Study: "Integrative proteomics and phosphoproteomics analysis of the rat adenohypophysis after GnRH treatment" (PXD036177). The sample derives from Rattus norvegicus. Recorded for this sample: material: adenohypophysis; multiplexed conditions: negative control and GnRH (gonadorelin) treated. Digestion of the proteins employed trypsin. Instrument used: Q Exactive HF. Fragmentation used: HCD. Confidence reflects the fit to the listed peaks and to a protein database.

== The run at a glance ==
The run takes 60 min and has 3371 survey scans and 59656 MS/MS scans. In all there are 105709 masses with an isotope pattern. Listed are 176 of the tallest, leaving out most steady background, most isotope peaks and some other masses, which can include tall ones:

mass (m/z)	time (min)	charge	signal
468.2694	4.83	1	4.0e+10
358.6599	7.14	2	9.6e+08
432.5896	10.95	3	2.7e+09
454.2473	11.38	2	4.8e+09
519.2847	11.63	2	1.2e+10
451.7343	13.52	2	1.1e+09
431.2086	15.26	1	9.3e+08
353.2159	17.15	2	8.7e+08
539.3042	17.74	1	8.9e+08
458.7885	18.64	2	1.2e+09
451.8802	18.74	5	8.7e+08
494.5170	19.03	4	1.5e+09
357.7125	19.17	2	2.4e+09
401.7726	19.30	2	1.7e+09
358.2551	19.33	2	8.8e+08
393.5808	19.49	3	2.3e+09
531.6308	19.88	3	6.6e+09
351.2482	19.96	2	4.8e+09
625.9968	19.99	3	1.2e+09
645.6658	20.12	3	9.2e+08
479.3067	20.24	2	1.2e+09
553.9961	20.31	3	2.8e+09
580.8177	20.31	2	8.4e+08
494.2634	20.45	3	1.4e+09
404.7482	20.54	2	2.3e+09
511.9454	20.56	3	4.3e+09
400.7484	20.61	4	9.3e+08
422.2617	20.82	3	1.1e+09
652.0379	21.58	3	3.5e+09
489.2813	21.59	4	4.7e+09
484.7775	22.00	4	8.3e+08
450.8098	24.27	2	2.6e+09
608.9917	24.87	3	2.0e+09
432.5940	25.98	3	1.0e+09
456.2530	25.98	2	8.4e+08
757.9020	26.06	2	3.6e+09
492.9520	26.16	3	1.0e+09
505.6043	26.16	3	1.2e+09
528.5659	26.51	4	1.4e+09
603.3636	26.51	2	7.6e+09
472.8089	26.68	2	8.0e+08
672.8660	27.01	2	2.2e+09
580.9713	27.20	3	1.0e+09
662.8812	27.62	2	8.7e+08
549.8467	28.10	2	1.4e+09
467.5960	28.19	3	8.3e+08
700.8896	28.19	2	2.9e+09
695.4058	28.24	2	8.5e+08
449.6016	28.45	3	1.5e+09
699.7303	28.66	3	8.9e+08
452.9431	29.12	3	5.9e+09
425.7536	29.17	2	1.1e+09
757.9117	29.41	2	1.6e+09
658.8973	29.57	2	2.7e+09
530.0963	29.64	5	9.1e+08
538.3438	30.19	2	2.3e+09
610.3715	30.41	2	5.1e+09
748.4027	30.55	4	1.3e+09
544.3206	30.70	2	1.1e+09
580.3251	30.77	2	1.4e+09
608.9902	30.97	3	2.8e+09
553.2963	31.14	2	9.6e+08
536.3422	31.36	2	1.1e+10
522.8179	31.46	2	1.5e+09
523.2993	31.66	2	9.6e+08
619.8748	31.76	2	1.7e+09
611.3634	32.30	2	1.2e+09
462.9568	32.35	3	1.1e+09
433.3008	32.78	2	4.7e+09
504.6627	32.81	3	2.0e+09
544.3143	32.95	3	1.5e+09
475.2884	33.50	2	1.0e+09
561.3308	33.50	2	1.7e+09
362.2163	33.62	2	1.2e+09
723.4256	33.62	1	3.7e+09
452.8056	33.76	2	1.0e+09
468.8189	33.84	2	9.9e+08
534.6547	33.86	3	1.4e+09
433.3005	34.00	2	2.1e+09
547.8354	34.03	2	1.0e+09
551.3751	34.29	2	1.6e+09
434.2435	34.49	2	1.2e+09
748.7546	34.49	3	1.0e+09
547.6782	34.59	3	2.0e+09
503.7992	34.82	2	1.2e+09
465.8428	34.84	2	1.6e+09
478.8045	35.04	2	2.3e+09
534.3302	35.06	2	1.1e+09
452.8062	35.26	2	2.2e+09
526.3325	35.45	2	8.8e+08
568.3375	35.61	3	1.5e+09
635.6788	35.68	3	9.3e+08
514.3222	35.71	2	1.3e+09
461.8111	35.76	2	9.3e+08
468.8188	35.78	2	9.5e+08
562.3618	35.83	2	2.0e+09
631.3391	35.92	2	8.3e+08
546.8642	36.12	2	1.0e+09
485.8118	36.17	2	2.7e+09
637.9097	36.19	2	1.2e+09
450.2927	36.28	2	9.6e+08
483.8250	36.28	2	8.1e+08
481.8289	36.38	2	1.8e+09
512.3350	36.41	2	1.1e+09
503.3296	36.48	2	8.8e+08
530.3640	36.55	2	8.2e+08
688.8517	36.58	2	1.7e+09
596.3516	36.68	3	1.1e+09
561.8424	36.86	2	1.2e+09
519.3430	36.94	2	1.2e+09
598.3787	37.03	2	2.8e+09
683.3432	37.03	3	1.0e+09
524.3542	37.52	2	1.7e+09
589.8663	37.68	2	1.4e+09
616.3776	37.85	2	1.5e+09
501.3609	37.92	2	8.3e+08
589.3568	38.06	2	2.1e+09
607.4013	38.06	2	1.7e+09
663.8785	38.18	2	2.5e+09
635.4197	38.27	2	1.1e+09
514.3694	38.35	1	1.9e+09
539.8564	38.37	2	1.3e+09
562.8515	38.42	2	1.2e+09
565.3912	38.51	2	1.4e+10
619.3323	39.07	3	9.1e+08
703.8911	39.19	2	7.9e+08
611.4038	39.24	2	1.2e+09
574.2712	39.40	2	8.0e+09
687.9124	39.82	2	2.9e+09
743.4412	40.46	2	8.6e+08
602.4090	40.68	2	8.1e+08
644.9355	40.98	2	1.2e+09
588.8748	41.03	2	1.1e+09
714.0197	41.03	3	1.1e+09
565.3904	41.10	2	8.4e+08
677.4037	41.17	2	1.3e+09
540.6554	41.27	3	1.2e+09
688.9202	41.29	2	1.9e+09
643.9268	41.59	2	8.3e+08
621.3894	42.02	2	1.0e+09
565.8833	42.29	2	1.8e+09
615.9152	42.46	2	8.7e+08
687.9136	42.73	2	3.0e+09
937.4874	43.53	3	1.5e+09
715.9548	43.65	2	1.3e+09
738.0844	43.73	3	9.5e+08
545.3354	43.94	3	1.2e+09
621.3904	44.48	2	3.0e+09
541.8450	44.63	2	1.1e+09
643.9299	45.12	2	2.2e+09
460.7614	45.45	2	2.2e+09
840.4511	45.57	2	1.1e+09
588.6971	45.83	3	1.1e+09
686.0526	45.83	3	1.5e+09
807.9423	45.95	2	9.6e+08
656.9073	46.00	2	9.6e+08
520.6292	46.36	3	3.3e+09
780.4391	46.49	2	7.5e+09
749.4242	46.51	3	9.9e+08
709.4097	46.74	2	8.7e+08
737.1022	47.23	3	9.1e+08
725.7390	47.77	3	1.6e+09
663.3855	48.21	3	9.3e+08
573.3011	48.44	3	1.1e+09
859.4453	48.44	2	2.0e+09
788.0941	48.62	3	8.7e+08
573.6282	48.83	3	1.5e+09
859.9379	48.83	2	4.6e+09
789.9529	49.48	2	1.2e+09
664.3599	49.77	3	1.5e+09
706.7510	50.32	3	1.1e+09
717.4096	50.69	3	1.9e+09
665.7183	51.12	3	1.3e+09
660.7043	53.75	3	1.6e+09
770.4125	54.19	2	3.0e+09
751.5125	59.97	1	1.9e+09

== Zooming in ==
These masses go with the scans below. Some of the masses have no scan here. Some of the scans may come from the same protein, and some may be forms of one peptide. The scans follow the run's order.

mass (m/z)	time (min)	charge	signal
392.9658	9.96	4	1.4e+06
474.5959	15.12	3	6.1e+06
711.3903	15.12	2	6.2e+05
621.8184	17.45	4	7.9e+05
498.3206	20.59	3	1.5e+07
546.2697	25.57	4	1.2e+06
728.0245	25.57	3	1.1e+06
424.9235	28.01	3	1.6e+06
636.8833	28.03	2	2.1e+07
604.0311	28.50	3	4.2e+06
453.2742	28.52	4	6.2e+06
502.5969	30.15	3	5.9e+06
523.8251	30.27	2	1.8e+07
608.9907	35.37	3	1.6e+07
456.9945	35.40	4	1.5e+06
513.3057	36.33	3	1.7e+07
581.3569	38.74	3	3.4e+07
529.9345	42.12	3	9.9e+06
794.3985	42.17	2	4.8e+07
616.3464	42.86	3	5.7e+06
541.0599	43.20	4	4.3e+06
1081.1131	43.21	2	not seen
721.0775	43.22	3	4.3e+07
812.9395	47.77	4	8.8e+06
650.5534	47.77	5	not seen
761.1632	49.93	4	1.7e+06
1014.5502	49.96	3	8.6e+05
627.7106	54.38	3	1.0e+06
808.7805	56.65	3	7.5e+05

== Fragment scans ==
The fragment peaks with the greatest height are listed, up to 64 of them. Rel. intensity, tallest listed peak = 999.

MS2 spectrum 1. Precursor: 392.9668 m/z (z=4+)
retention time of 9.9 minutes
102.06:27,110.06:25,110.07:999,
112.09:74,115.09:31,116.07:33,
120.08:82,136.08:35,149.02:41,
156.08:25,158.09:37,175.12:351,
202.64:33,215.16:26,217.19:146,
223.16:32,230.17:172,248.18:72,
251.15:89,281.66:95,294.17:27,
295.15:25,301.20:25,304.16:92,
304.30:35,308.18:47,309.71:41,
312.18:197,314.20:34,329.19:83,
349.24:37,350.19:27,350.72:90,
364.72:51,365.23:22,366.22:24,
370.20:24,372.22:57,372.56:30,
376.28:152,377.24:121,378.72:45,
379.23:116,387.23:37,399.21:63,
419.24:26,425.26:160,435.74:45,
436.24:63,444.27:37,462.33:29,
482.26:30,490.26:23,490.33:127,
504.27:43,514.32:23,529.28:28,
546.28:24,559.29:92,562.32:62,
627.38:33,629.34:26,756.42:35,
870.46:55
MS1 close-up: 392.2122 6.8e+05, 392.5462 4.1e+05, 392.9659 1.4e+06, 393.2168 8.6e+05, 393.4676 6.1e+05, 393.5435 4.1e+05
Marked peaks:
ion	m/z
y1 +R	175.12
y2 +H	312.18
y3 +I	425.26
y4 +H	562.32
y4++	281.66
y5++ +H	350.19
b1 +[+229.1629]-F	377.24
b2 +L	490.33
b3 +H	627.38
b3++	314.20
b4 +E	756.42
b4++	378.72
b5 +N	870.46
b5++	435.74
b6++ +H	504.27
b8++ +HI	629.34
y1-NH3	158.09
y2-H2O	294.17
y2-NH3	295.15
a1	349.24
a2	462.33
LH-CO internal	223.16
LH internal	251.15
imm E	102.06
imm H	110.07
imm R-NH3	112.09
imm F	120.08
intact tag	230.17
Candidate sequences:
1. [+229.1629]-FLHENHHIHR - secure, 99%
Source protein: Interleukin-1 receptor-associated kinase 4 (Irak4, A0A8I6G1H3)

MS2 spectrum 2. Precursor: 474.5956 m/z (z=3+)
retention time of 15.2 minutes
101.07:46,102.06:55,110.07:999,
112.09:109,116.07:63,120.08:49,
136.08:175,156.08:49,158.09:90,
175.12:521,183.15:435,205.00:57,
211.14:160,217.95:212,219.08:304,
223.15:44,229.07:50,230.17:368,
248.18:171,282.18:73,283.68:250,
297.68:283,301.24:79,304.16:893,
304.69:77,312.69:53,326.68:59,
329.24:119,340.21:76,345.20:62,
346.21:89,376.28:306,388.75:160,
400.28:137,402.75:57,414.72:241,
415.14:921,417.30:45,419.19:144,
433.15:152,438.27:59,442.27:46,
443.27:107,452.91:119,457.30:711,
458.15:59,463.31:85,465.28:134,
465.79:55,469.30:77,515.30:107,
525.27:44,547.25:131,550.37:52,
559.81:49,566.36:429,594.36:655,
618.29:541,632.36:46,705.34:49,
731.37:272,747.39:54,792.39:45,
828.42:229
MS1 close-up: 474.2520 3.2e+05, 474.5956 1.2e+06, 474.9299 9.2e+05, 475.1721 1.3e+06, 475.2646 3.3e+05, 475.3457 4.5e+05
Marked peaks:
ion	m/z
y1 +R	175.12
y2 +E	304.16
y3 +N[+0.9840]	419.19
y4 +Q	547.25
y5 +A	618.29
y6 +L	731.37
y7 +P	828.42
y7++	414.72
b1 +[+229.1629]-V	329.24
b2 +A	400.28
b3 +G	457.30
b4 +H	594.36
b4++	297.68
b5++ +P	346.21
b6++ +L	402.75
b7++ +A	438.27
b9++ +QN[+0.9840]	559.81
y1-NH3	158.09
a1	301.24
a4	566.36
PL-CO internal	183.15
PL internal	211.14
PLA internal	282.18
PLAQN[+0.9840] internal	525.27
imm Q	101.07
imm E	102.06
imm H	110.07
imm R-NH3	112.09
intact tag	230.17
Candidate sequences:
1. [+229.1629]-VAGHPLAQN[+0.9840]ER - secure, 99%
Source protein: Sorting nexin-3 (Snx3, Q5U211)

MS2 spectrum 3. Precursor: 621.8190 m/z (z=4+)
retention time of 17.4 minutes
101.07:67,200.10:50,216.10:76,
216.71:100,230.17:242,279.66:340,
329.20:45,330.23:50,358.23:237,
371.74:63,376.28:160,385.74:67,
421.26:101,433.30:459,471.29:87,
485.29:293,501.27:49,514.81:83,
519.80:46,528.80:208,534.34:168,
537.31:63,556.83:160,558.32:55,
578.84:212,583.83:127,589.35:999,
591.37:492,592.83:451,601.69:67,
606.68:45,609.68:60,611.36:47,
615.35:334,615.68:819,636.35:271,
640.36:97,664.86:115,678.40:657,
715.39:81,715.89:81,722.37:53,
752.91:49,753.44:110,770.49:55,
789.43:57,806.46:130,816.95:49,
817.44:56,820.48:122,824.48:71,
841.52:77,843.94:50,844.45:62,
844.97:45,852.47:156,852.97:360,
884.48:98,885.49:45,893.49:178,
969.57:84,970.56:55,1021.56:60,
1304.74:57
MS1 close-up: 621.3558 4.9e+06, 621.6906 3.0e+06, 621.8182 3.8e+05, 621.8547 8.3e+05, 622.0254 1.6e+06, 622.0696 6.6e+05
Marked peaks:
ion	m/z
y1 +K[+229.1629]	376.28
y2 +G	433.30
y4 +EC[+57.0215]	722.37
b6++	556.83
b9+++ +PYE	501.27
intact tag	230.17
Candidate sequences:
1. [+229.1629]-THTGEK[+229.1629]PYEC[+57.0215]TEC[+57.0215]GK[+229.1629] - probable, 90%
Source protein: Zinc finger protein 182 (Zfp182, A0A8I6A273)
Likely also present: [+229.1629]-GRDVIAQSQSGTGK[+229.1629], 3+, precursor 621.36. Ions: y3 534.34, b3 558.32, y4 591.37, y5 678.40, y6 806.46, y7 893.49, b7 969.57, y11 1304.74

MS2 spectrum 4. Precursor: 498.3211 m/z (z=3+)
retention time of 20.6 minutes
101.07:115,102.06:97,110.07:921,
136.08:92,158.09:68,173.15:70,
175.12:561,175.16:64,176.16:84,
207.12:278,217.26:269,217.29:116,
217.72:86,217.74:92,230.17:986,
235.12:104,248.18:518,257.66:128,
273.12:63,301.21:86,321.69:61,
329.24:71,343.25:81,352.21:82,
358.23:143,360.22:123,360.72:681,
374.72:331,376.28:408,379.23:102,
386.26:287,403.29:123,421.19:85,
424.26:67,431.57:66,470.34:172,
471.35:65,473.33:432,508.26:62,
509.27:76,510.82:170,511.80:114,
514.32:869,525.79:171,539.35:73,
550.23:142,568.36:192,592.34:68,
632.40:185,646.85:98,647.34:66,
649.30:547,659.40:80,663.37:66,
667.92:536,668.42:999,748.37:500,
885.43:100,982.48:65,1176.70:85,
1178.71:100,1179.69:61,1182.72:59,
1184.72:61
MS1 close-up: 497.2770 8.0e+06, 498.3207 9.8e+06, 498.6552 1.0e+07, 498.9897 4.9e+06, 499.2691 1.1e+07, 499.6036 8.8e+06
Marked peaks:
ion	m/z
y1 +K[+229.1629]	376.28
y2 +P	473.33
y6++	568.36
b1 +[+229.1629]-Q	358.23
b4 +SFA	663.37
b5++ +K[+229.1629]	510.82
imm Q	101.07
intact tag	230.17
Candidate sequences:
1. [+229.1629]-QSFAK[+229.1629]PK[+229.1629] - probable, 90%
Source protein: Twinfilin-1 (Twf1, Q5RJR2)
Likely also present: [+229.1629]-GVQPHVVEMDR, 3+, precursor 499.27. Ions: y1 175.12, b2 386.26, y3 421.19, b3 514.32, y4 550.23, y5 649.30, y6 748.37, y7 885.43, y8 982.48

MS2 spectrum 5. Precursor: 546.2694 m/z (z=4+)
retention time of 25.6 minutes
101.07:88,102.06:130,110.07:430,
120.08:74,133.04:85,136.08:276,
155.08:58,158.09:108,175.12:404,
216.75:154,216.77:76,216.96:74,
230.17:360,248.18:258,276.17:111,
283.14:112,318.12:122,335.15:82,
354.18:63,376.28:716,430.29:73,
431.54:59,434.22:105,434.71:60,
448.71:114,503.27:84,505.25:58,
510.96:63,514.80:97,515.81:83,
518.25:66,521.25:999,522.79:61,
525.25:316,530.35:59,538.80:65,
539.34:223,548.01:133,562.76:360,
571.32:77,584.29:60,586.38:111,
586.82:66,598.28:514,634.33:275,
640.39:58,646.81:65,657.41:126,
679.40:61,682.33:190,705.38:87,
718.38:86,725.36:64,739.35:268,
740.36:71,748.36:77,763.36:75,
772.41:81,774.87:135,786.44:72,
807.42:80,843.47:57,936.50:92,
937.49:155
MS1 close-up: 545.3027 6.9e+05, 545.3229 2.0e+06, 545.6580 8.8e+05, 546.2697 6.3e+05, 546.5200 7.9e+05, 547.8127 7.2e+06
Marked peaks:
ion	m/z
y1 +R	175.12
y2 +C[+57.0215]	335.15
y3 +V	434.22
y4 +S	521.25
y5 +I	634.33
y6 +A	705.38
b5++	448.71
b6++ +L	505.25
b7++ +D	562.76
b8++ +A	598.28
b9++ +P	646.81
b9+++	431.54
b10++ +A	682.33
b11++ +N	739.35
b12++ +A	774.87
y1-NH3	158.09
y2-NH3	318.12
a3	571.32
PAN internal	283.14
APAN internal	354.18
imm H	110.07
imm C(cam)	133.04
intact tag	230.17
Candidate sequences:
1. [+229.1629]-TMHC[+57.0215]HLDAPANAISVC[+57.0215]R - secure, 99%
Source protein: GATOR2 complex protein WDR24 (Wdr24, A0A8I6AND7)

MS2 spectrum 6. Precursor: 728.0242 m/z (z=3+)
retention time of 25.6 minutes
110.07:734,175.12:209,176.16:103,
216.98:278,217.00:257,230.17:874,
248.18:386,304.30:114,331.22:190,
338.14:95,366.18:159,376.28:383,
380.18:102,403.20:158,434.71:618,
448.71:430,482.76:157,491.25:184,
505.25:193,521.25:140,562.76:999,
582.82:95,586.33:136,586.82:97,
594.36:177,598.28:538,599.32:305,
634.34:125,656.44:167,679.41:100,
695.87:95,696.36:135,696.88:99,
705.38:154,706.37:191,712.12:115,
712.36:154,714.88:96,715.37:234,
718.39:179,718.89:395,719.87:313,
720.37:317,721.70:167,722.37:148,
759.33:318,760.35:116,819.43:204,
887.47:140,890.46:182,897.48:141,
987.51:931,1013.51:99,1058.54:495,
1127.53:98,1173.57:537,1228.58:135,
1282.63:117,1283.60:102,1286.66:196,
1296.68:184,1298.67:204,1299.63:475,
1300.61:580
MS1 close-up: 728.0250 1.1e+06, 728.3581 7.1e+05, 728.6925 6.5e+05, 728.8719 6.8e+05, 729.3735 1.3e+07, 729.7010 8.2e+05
The same neutral mass as scan 5, in a different charge state and at about the same time. Shared peaks include scan 5's b5++, b6++, b7++, b8++, y1, y4, y5 and y6.
Marked peaks:
ion	m/z
y1 +R	175.12
y4 +SVC[+57.0215]	521.25
y5 +I	634.34
y6 +A	705.38
y7 +N	819.43
y8 +A	890.46
y9 +P	987.51
y10 +A	1058.54
y11 +D	1173.57
y12 +L	1286.66
y13++ +H	712.36
b1 +[+229.1629]-T	331.22
b3 +MH	599.32
b4++ +C[+57.0215]	380.18
b5++ +H	448.71
b6++ +L	505.25
b7++ +D	562.76
b8++ +A	598.28
HLD internal	366.18
imm H	110.07
intact tag	230.17
Candidate sequences:
1. [+229.1629]-TMHC[+57.0215]HLDAPANAISVC[+57.0215]R - secure, 99%
Source protein: GATOR2 complex protein WDR24 (Wdr24, A0A8I6AND7)

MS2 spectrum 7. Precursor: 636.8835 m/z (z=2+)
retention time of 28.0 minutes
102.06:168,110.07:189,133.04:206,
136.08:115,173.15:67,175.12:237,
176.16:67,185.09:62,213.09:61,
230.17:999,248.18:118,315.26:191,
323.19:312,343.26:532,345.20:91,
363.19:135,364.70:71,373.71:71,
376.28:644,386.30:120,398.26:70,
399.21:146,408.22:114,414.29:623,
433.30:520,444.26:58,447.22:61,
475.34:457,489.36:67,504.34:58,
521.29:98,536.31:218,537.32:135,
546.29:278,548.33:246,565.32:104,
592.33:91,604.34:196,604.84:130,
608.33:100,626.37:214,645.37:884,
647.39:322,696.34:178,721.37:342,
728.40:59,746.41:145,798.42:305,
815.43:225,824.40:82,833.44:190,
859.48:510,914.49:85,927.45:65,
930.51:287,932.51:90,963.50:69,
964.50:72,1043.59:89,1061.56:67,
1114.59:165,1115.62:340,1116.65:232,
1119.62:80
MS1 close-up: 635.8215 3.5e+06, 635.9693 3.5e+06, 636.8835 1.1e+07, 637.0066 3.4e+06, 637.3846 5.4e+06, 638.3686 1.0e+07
Marked peaks:
ion	m/z
y1 +K[+229.1629]	376.28
y2 +V	475.34
y4 +GD	647.39
y6 +PD	859.48
y7 +A	930.51
b1 +[+229.1629]-L	343.26
b2 +A	414.29
b4 +PD	626.37
b6 +GD	798.42
a1	315.26
a2	386.30
intact tag	230.17
Candidate sequences:
1. [+229.1629]-LAPDGDVK[+229.1629] - secure, 99%
Source protein: SH3 and PX domain-containing protein 2B (Sh3pxd2b, M0RCP2)
Likely also present: [+229.1629]-GC[+57.0215]VVTSVESNPDGK[+229.1629], 3+, precursor 636.34. Ions: y2 433.30, b2 447.22, b3 546.29, y3 548.33, y4 645.37, b5 746.41, b6 833.44, b7 932.51, b8 1061.56

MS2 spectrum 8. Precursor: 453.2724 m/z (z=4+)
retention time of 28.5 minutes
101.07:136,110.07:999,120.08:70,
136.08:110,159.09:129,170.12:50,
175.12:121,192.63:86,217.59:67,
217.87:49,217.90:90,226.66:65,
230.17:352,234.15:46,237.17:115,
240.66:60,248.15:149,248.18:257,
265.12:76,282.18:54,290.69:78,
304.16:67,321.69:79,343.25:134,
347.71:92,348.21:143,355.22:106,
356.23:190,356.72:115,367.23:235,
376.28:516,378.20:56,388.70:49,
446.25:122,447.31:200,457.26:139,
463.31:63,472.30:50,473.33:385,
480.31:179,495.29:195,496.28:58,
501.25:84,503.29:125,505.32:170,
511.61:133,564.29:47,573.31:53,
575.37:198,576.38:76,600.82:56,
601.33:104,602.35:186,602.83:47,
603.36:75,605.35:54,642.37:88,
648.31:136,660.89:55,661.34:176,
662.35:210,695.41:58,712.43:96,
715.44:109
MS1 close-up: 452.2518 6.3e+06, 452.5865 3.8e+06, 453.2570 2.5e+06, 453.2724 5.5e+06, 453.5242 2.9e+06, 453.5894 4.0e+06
Marked peaks:
ion	m/z
y1 +K[+229.1629]	376.28
y2 +A	447.31
y3 +Q	575.37
y4 +H	712.43
y4++	356.72
b1 +[+229.1629]-H	367.23
b2 +Q	495.29
b2++	248.15
b4++ +IT	355.22
y4-NH3	695.41
y4-NH3++	348.21
ITY internal	378.20
imm Q	101.07
imm H	110.07
imm Y	136.08
intact tag	230.17
Candidate sequences:
1. [+229.1629]-HQITYLIHQAK[+229.1629] - probable, 90%
Source protein: Papillary renal cell carcinoma (Translocation-associated) (Predicted) (Prcc, A0A9K3Y8G4)

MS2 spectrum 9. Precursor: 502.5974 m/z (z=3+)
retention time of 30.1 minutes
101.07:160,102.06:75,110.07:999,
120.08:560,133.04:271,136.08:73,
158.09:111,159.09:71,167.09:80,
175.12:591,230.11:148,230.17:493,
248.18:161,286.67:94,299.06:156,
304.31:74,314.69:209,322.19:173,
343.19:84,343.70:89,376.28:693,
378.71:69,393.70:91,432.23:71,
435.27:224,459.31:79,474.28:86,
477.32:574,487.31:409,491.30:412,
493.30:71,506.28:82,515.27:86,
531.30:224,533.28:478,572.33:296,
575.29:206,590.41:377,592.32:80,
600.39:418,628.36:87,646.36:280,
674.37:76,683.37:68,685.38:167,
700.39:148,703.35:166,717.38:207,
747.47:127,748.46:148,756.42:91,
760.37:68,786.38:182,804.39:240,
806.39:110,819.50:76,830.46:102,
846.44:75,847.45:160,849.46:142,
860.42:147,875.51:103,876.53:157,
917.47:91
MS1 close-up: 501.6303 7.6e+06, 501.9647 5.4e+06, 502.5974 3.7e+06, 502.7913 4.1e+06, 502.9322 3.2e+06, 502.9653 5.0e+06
Marked peaks:
ion	m/z
y1 +R	175.12
y2 +F	322.19
y3 +L	435.27
y4++ +H	286.67
y5 +Q	700.39
y6 +C[+57.0215]	860.42
b2 +[+229.1629]-DS	432.23
b3 +T	533.28
b4 +L	646.36
b5 +C[+57.0215]	806.39
y1-NH3	158.09
y5-NH3	683.37
b3-H2O	515.27
imm Q	101.07
imm H	110.07
imm F	120.08
imm C(cam)	133.04
intact tag	230.17
Candidate sequences:
1. [+229.1629]-DSTLC[+57.0215]QHLFR - secure, 99%
Source protein: GATOR2 complex protein WDR24 (Wdr24, A0A8I6AND7)
Likely also present: [+229.1629]-SGIIFAGHDK[+229.1629], 3+, precursor 501.63. Ions: y1 376.28, b3 487.31, y2 491.30, b4 600.39, y3 628.36, y4 685.38, y5 756.42

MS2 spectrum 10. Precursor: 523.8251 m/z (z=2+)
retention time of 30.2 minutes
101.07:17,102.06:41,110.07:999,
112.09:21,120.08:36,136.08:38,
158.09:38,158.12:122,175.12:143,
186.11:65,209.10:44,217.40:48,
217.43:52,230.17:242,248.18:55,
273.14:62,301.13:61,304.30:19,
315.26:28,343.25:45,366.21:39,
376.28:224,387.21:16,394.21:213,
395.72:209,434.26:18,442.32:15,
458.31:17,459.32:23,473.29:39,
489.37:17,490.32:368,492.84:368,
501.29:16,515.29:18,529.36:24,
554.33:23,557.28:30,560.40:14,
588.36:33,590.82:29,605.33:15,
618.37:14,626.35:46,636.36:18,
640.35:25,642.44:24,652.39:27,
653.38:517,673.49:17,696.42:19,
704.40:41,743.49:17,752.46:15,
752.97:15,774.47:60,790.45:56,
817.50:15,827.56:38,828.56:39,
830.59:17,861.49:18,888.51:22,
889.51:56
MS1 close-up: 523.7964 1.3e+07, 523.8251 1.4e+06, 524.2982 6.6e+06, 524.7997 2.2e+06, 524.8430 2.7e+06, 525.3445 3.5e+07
Marked peaks:
ion	m/z
y1 +R	175.12
y5	605.33
y6 +V	704.40
b1 +[+229.1629]-I	343.25
b2 +V	442.32
b3 +S	529.36
b4 +I	642.44
b5 +T	743.49
y1-NH3	158.09
a1	315.26
imm E	102.06
imm R-NH3	112.09
intact tag	230.17
Candidate sequences:
1. [+229.1629]-IVSITER - probable, 85%
2. [+229.1629]-LVSLTER - outside chance, 5%
Mass alone cannot separate the I and L versions.
Source protein: Zinc finger RNA-binding protein (Zfr, Q562A2)

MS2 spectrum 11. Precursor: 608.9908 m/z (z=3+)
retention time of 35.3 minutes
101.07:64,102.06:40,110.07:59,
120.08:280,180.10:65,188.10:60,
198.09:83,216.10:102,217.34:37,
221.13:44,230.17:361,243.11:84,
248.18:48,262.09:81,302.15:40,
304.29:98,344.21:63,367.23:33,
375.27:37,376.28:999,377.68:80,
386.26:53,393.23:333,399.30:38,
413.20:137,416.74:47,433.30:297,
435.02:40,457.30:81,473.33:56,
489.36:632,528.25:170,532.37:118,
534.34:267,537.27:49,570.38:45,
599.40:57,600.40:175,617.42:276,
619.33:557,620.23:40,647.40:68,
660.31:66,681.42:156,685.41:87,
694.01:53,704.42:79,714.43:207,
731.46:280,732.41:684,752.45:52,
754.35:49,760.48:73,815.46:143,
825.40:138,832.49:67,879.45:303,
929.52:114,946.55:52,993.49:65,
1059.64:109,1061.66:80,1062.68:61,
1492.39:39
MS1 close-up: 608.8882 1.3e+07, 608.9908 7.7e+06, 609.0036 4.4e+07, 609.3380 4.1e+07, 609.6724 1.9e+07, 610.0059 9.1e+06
Marked peaks:
ion	m/z
y1 +K[+229.1629]	376.28
y2 +G	433.30
y3 +T	534.34
y4 +F	681.42
y5 +A	752.45
b1 +[+229.1629]-H	367.23
b4 +EEE	754.35
b4++	377.68
b5 +A	825.40
b5++	413.20
b7-H2O++	528.25
imm E	102.06
imm H	110.07
imm F	120.08
intact tag	230.17
Candidate sequences:
1. [+229.1629]-HEEEAFTAFTGK[+229.1629] - secure, 99%
Source protein: SplA/ryanodine receptor domain and SOCS box containing 3 (Mrps34, D4ABM5)

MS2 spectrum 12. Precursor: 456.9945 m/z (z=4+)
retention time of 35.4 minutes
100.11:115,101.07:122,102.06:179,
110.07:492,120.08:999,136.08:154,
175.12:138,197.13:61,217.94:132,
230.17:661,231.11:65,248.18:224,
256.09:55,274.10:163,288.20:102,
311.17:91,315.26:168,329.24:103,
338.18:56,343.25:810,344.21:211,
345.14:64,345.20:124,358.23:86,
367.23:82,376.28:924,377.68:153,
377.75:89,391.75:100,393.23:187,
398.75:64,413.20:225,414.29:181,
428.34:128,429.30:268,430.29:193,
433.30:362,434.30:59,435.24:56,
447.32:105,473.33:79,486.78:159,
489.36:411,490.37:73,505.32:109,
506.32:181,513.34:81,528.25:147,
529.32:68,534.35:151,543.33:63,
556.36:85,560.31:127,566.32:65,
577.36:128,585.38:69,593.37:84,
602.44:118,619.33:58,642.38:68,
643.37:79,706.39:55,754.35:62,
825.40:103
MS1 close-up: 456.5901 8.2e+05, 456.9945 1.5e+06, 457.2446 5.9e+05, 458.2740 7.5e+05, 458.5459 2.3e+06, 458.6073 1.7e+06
The same neutral mass as scan 11, at another charge and at about the same time. Shared peaks include that scan's b1, b4, b4++, b5, b5++, y1, y2 and y3.
Marked peaks:
ion	m/z
y1 +K[+229.1629]	376.28
y2 +G	433.30
y3 +T	534.35
b1 +[+229.1629]-H	367.23
b4 +EEE	754.35
b4++	377.68
b5 +A	825.40
b5++	413.20
b7-H2O++	528.25
imm E	102.06
imm H	110.07
imm F	120.08
intact tag	230.17
Candidate sequences:
1. [+229.1629]-HEEEAFTAFTGK[+229.1629] - secure, 99%
Source protein: SplA/ryanodine receptor domain and SOCS box containing 3 (Mrps34, D4ABM5)

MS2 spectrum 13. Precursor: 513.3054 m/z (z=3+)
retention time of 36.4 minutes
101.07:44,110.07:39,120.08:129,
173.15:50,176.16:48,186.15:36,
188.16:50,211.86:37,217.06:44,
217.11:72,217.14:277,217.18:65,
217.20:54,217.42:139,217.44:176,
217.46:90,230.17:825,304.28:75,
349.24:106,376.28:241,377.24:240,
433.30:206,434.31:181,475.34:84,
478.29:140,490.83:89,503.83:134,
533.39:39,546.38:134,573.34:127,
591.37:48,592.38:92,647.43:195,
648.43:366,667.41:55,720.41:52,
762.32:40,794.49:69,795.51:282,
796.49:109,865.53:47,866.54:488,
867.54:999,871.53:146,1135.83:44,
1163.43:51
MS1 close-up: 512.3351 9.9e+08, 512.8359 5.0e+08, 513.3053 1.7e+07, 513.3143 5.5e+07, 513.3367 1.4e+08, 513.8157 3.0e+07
Marked peaks: none made
Candidate sequences: unidentified

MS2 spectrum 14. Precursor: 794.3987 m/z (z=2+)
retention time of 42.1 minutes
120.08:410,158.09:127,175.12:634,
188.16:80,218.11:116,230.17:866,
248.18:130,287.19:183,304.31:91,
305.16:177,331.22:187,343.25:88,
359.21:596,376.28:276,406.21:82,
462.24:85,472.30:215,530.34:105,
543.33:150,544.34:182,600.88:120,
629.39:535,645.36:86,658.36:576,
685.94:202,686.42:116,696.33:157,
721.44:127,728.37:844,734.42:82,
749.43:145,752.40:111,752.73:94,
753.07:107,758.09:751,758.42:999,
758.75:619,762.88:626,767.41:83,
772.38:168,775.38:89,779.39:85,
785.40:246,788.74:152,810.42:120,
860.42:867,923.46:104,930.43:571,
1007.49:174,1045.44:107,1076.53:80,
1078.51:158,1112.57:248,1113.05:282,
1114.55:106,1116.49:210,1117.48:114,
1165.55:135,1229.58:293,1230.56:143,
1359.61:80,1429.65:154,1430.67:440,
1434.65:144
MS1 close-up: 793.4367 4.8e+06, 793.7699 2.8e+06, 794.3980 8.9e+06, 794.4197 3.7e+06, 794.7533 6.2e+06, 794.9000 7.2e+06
Marked peaks:
ion	m/z
y1 +R	175.12
y6	728.37
y8 +SD	930.43
y9 +D	1045.44
y10 +A	1116.49
y11 +L	1229.58
b1 +[+229.1629]-E	359.21
b2 +L	472.30
b3 +A	543.33
b4 +D	658.36
b6 +SD	860.42
b7 +F	1007.49
b8 +A	1078.51
b9 +S	1165.55
y1-NH3	158.09
y2-NH3	305.16
y3-NH3	406.21
a1	331.22
parent-H2O++	785.40
imm F	120.08
intact tag	230.17
Candidate sequences:
1. [+229.1629]-ELADSDFASTFR - secure, 99%
Source protein: COP9 signalosome subunit 7A (Cops7a, G3V8Z9)

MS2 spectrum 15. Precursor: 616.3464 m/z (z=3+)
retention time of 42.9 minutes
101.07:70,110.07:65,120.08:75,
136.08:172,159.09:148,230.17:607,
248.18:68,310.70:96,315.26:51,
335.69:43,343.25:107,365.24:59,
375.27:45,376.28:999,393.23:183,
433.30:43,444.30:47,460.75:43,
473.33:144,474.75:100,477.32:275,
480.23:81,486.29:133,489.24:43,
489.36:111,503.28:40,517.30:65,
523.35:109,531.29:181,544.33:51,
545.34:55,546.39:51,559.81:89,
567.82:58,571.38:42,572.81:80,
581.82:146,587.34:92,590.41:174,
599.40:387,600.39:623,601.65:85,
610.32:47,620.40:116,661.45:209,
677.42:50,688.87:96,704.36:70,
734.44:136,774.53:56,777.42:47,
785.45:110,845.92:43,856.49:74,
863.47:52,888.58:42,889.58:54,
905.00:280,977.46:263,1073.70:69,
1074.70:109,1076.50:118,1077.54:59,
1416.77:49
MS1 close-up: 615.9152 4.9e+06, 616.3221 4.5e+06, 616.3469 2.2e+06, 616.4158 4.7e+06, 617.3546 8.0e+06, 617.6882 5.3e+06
Marked peaks:
ion	m/z
y1 +K[+229.1629]	376.28
y2 +F	523.35
y3 +P	620.40
y3++	310.70
y4 +G	677.42
y5 +G	734.44
b2 +[+229.1629]-QQ	486.29
b4 +IW	785.45
b5 +A	856.49
a3	571.38
imm Q	101.07
imm F	120.08
imm W	159.09
intact tag	230.17
Candidate sequences:
1. [+229.1629]-QQIWAQEGGPFK[+229.1629] - secure, 99%
Source protein: Large ribosomal subunit protein bL32m (Mrpl32, D4AEG6)

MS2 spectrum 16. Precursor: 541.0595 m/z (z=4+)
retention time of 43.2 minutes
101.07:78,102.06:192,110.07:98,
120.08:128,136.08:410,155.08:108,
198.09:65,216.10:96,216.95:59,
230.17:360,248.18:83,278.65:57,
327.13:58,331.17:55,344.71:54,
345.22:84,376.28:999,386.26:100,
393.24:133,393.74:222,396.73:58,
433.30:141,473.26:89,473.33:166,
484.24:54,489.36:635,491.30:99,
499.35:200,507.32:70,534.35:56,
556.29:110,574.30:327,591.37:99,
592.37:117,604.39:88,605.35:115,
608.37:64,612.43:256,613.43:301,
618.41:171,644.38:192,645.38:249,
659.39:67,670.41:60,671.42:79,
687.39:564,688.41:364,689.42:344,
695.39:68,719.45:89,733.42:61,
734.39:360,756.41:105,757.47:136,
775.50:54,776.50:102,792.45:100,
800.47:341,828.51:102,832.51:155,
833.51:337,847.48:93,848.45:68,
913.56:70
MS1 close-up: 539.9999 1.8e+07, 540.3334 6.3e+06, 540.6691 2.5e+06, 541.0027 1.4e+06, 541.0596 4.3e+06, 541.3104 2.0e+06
Marked peaks:
ion	m/z
y1 +K[+229.1629]	376.28
y2 +L	489.36
y3 +E	618.41
y4 +T	719.45
b2 +[+229.1629]-NE	473.26
b3 +T	574.30
b4 +I	687.39
b5 +I	800.47
b6 +L	913.56
b3-H2O	556.29
a4	659.39
imm E	102.06
intact tag	230.17
Candidate sequences:
1. [+229.1629]-NETIILANTENTELK[+229.1629] - secure, 99%
Source protein: Twinfilin-1 (Twf1, Q5RJR2)

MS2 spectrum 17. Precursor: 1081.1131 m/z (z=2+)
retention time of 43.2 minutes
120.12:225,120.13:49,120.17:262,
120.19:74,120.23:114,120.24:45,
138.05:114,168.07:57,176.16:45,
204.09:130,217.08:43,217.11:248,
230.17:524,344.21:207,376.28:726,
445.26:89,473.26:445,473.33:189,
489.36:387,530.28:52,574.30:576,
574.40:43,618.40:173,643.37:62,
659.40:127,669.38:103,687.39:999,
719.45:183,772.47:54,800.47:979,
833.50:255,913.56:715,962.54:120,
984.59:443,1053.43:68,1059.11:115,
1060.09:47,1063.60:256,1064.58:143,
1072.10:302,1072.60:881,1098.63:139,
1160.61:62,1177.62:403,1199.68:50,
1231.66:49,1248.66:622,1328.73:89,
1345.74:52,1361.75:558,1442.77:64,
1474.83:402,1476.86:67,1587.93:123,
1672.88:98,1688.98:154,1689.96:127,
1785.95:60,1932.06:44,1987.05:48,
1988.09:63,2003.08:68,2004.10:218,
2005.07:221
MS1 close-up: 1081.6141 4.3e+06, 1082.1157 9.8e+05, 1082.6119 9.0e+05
Same neutral mass as scan 16, in a different charge state and at about the same time. The peaks in common include that scan's b3, b4, b5, b6, y1, y2, y3 and y4.
Marked peaks:
ion	m/z
y1 +K[+229.1629]	376.28
y2 +L	489.36
y3 +E	618.40
y4 +T	719.45
y5 +N	833.50
y6 +E	962.54
y8 +NT	1177.62
y9 +A	1248.66
y10 +L	1361.75
y11 +I	1474.83
y12 +I	1587.93
y13 +T	1688.98
b1 +[+229.1629]-N	344.21
b2 +E	473.26
b3 +T	574.30
b4 +I	687.39
b5 +I	800.47
b6 +L	913.56
b7 +A	984.59
b8 +N	1098.63
b9 +T	1199.68
b10 +E	1328.73
b11 +N	1442.77
b13 +TE	1672.88
b14 +L	1785.95
y8-NH3	1160.61
b4-H2O	669.38
a2	445.26
a4	659.40
parent-H2O++	1072.10
parent-NH3++	1072.60
intact tag	230.17
Candidate sequences:
1. [+229.1629]-NETIILANTENTELK[+229.1629] - secure, 99%
Source protein: Twinfilin-1 (Twf1, Q5RJR2)

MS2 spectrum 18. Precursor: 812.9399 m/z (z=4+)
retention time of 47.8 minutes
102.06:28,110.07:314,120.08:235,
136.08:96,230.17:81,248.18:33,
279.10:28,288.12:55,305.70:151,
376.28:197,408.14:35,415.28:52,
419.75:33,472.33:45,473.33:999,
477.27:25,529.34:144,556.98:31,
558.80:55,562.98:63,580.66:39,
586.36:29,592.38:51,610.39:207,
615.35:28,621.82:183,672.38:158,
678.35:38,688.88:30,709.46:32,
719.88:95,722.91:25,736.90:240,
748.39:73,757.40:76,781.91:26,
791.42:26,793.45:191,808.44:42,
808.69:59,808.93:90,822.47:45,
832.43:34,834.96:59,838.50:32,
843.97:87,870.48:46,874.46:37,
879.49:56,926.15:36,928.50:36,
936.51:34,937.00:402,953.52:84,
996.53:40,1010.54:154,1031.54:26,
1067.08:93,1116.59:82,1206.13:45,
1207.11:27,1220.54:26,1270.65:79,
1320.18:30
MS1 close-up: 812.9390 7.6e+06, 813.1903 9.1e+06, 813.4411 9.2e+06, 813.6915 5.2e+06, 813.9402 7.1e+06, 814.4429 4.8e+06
Marked peaks:
ion	m/z
y1 +K[+229.1629]	376.28
y2 +P	473.33
y3 +H	610.39
y3++	305.70
y4 +V	709.46
y5 +E	838.50
y5++	419.75
y6 +D	953.52
y6++	477.27
y7 +Y	1116.59
y7++	558.80
y9++ +FL	688.88
y11++ +AD	781.91
y12++ +T	832.43
b3++ +[+229.1629]-K[+229.1629]IE	415.28
b5++ +ID	529.34
b6++ +N	586.36
b8++ +GD	672.38
b9++ +E	736.90
b10++ +L	793.45
b11++ +T	843.97
b12++ +A	879.49
b13++ +D	937.00
b14++ +F	1010.54
b15++ +L	1067.08
b17++ +YD	1206.13
b18++ +E	1270.65
b19++ +V	1320.18
b20+++ +H	926.15
y3-H2O	592.38
b11-H2O++	834.96
b12-H2O++	870.48
b13-NH3++	928.50
parent-H2O++++	808.44
parent-NH3++++	808.69
YD internal	279.10
TAD internal	288.12
YDE internal	408.14
imm E	102.06
imm H	110.07
imm F	120.08
imm Y	136.08
intact tag	230.17
parent-NH3++++ M+1	808.93
Candidate sequences:
1. [+229.1629]-K[+229.1629]IEIDNGDELTADFLYDEVHPK[+229.1629] - secure, 99%
Source protein: Twinfilin-1 (Twf1, Q5RJR2)

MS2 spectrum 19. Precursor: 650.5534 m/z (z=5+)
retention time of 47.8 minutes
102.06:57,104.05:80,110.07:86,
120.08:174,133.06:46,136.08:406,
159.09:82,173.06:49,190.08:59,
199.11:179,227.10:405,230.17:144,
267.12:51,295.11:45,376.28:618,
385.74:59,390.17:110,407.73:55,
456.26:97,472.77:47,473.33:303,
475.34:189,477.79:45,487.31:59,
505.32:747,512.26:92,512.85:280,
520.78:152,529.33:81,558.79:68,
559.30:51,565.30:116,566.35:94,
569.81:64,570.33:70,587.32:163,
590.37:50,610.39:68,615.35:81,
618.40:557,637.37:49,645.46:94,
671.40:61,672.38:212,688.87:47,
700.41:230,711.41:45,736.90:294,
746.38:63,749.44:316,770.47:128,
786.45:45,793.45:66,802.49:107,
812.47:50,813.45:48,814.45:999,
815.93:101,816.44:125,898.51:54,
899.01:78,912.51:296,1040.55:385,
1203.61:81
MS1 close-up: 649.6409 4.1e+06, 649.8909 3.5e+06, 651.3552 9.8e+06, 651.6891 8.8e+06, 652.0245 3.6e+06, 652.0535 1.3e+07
Same neutral mass as scan 18, at another charge and at about the same time. Shared peaks include scan 18's b8++, b9++, b10++, y1, y2, y3, y7++ and y9++.
Marked peaks:
ion	m/z
y1 +K[+229.1629]	376.28
y2 +P	473.33
y3 +H	610.39
y7++	558.79
y8++ +L	615.35
y9++ +F	688.87
y10++ +D	746.38
b5++	529.33
b8++ +NGD	672.38
b9++ +E	736.90
b10++ +L	793.45
imm E	102.06
imm H	110.07
imm F	120.08
imm Y	136.08
intact tag	230.17
Candidate sequences:
1. [+229.1629]-K[+229.1629]IEIDNGDELTADFLYDEVHPK[+229.1629] - secure, 99%
Source protein: Twinfilin-1 (Twf1, Q5RJR2)

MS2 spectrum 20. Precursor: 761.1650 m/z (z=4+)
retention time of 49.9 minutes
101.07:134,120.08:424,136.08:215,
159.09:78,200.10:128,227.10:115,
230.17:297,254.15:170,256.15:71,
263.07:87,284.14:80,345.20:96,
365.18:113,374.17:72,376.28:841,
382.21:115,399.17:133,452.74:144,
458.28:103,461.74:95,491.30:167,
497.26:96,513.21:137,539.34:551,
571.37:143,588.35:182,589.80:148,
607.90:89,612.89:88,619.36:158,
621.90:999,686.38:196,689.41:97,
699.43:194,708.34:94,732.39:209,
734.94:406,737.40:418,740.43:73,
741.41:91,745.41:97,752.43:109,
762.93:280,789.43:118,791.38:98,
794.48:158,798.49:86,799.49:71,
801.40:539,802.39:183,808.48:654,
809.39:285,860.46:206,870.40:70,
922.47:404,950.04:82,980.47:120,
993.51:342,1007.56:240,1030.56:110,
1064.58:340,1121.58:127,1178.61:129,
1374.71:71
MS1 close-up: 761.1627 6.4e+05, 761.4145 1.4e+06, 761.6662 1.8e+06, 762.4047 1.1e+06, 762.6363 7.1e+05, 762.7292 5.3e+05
Marked peaks:
ion	m/z
y1 +K[+229.1629]	376.28
y2 +Y	539.34
y3 +M[+15.9949]	686.38
y4 +D	801.40
b1 +[+229.1629]-D	345.20
b2 +L	458.28
b3 +L	571.37
b4 +Q	699.43
b5 +V	798.49
b7++ +SK[+229.1629]	621.90
b9++ +PE	734.94
b10++ +F	808.48
b12++ +PW	950.04
b13++ +D	1007.56
b14++ +N	1064.58
y4-CH4SO	737.40
b7-H2O++	612.89
PE internal	227.10
PW-CO internal	256.15
DM[+15.9949] internal	263.07
PW internal	284.14
PEF internal	374.17
PWD internal	399.17
PWDN internal	513.21
imm Q	101.07
imm F	120.08
imm Y	136.08
imm W	159.09
intact tag	230.17
Candidate sequences:
1. [+229.1629]-DLLQVSK[+229.1629]PEFPWDNIDM[+15.9949]YK[+229.1629] - secure, 99%
Source protein: Proenkephalin-A (Penk, P04094)

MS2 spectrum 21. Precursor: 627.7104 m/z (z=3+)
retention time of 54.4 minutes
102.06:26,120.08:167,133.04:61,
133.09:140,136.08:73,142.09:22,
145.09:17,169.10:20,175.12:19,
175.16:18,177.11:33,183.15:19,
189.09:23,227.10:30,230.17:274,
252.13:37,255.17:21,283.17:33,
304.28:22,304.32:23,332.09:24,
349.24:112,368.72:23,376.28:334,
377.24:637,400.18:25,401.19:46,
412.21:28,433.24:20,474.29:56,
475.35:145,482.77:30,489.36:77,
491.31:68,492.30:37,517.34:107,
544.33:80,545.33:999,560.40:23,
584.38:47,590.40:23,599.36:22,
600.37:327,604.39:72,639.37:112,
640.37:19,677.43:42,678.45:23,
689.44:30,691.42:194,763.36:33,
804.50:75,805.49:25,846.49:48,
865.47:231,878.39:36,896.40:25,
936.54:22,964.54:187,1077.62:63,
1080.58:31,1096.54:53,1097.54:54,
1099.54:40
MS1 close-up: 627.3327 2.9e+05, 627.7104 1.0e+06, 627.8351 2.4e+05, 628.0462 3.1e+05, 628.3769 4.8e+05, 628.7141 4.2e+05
Marked peaks:
ion	m/z
y1 +K[+229.1629]	376.28
y2 +V	475.35
y3 +E	604.39
y4 +S	691.42
y5 +L	804.50
b2 +[+229.1629]-YV	492.30
b3 +F	639.37
b5 +PE	865.47
b6 +V	964.54
b7 +L	1077.62
b2-H2O	474.29
a6	936.54
imm E	102.06
imm F	120.08
imm Y	136.08
intact tag	230.17
Candidate sequences:
1. [+229.1629]-YVFPEVLLSEVK[+229.1629] - secure, 99%
Source protein: Pantetheinase (Vnn1, F7FPD6)

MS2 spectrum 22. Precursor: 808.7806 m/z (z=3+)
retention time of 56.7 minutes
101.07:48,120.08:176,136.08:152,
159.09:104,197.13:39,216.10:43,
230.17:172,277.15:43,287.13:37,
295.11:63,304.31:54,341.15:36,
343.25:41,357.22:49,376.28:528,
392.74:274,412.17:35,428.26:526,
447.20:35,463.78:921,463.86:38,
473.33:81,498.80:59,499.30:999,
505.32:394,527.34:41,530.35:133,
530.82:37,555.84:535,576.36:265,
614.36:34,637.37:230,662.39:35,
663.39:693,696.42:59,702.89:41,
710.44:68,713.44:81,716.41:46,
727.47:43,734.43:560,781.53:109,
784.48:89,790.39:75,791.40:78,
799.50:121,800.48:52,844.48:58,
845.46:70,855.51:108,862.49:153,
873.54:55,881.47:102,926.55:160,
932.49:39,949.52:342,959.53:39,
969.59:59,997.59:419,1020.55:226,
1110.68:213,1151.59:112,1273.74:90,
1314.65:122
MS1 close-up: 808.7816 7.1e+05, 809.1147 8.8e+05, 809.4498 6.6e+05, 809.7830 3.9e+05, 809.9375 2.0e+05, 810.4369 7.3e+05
Marked peaks:
ion	m/z
y1 +K[+229.1629]	376.28
y2 +E	505.32
y3 +A	576.36
y4 +S	663.39
y5 +A	734.43
y6 +Q	862.49
y7 +S	949.52
y8 +A	1020.55
y9 +M	1151.59
y10 +Y	1314.65
b3 +[+229.1629]-SPI	527.34
b4 +S	614.36
b5 +V	713.44
b6 +A	784.48
b7 +A	855.51
b8 +A	926.55
b9 +A	997.59
b10 +I	1110.68
b11 +Y	1273.74
y5-H2O	716.41
y6-H2O	844.48
y6-NH3	845.46
y7-NH3	932.49
a9	969.59
SQ internal	216.10
IY internal	277.15
ASQ internal	287.13
YM internal	295.11
imm Q	101.07
imm Y	136.08
intact tag	230.17
Candidate sequences:
1. [+229.1629]-SPISVAAAAIYMASQASAEK[+229.1629] - secure, 98%
Source protein: Transcription initiation factor IIB (Gtf2b, P62916)

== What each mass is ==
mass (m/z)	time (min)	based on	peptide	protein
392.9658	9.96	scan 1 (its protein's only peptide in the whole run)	[+229.1629]-FLHENHHIHR	Irak4 (rests on one peptide)
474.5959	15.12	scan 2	[+229.1629]-VAGHPLAQN[+0.9840]ER	Snx3
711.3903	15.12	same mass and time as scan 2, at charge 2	[+229.1629]-VAGHPLAQN[+0.9840]ER	Snx3
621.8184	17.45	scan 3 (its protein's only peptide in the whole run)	[+229.1629]-THTGEK[+229.1629]PYEC[+57.0215]TEC[+57.0215]GK[+229.1629]	Zfp182 (rests on one peptide)
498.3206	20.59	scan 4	[+229.1629]-QSFAK[+229.1629]PK[+229.1629]	Twf1
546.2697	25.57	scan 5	[+229.1629]-TMHC[+57.0215]HLDAPANAISVC[+57.0215]R	Wdr24
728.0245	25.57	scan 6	[+229.1629]-TMHC[+57.0215]HLDAPANAISVC[+57.0215]R	Wdr24
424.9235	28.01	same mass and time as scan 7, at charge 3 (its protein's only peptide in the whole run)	[+229.1629]-LAPDGDVK[+229.1629]	Sh3pxd2b (rests on one peptide)
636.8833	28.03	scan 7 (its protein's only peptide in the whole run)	[+229.1629]-LAPDGDVK[+229.1629]	Sh3pxd2b (rests on one peptide)
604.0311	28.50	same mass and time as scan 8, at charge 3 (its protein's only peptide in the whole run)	[+229.1629]-HQITYLIHQAK[+229.1629]	Prcc (rests on one peptide)
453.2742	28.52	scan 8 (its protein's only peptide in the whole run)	[+229.1629]-HQITYLIHQAK[+229.1629]	Prcc (rests on one peptide)
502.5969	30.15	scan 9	[+229.1629]-DSTLC[+57.0215]QHLFR	Wdr24
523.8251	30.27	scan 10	[+229.1629]-IVSITER	Zfr
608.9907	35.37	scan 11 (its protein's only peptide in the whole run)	[+229.1629]-HEEEAFTAFTGK[+229.1629]	Mrps34 (rests on one peptide)
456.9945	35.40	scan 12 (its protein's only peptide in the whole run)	[+229.1629]-HEEEAFTAFTGK[+229.1629]	Mrps34 (rests on one peptide)
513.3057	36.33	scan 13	unlabelled	-
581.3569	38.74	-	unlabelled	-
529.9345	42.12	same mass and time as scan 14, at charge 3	[+229.1629]-ELADSDFASTFR	Cops7a
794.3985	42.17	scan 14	[+229.1629]-ELADSDFASTFR	Cops7a
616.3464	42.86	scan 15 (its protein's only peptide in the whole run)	[+229.1629]-QQIWAQEGGPFK[+229.1629]	Mrpl32 (rests on one peptide)
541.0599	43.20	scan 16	[+229.1629]-NETIILANTENTELK[+229.1629]	Twf1
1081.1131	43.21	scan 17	[+229.1629]-NETIILANTENTELK[+229.1629]	Twf1
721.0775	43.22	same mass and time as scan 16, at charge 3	[+229.1629]-NETIILANTENTELK[+229.1629]	Twf1
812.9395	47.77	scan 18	[+229.1629]-K[+229.1629]IEIDNGDELTADFLYDEVHPK[+229.1629]	Twf1
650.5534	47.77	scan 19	[+229.1629]-K[+229.1629]IEIDNGDELTADFLYDEVHPK[+229.1629]	Twf1
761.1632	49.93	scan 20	[+229.1629]-DLLQVSK[+229.1629]PEFPWDNIDM[+15.9949]YK[+229.1629]	Penk
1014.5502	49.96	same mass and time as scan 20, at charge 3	[+229.1629]-DLLQVSK[+229.1629]PEFPWDNIDM[+15.9949]YK[+229.1629]	Penk
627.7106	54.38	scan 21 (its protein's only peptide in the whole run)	[+229.1629]-YVFPEVLLSEVK[+229.1629]	Vnn1 (rests on one peptide)
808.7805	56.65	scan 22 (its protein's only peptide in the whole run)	[+229.1629]-SPISVAAAAIYMASQASAEK[+229.1629]	Gtf2b (rests on one peptide)

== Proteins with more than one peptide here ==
- Scans 4, 16, 17, 18 and 19: 3 peptides of Twinfilin-1 (Twf1, Q5RJR2). These scans cover residues 209-223, 294-315 and 321-327 of its 350 residues.
- Scans 5, 6 and 9: 2 peptides of GATOR2 complex protein WDR24 (Wdr24, A0A8I6AND7). These scans cover residues 20-36 and 320-329 of its 815 residues.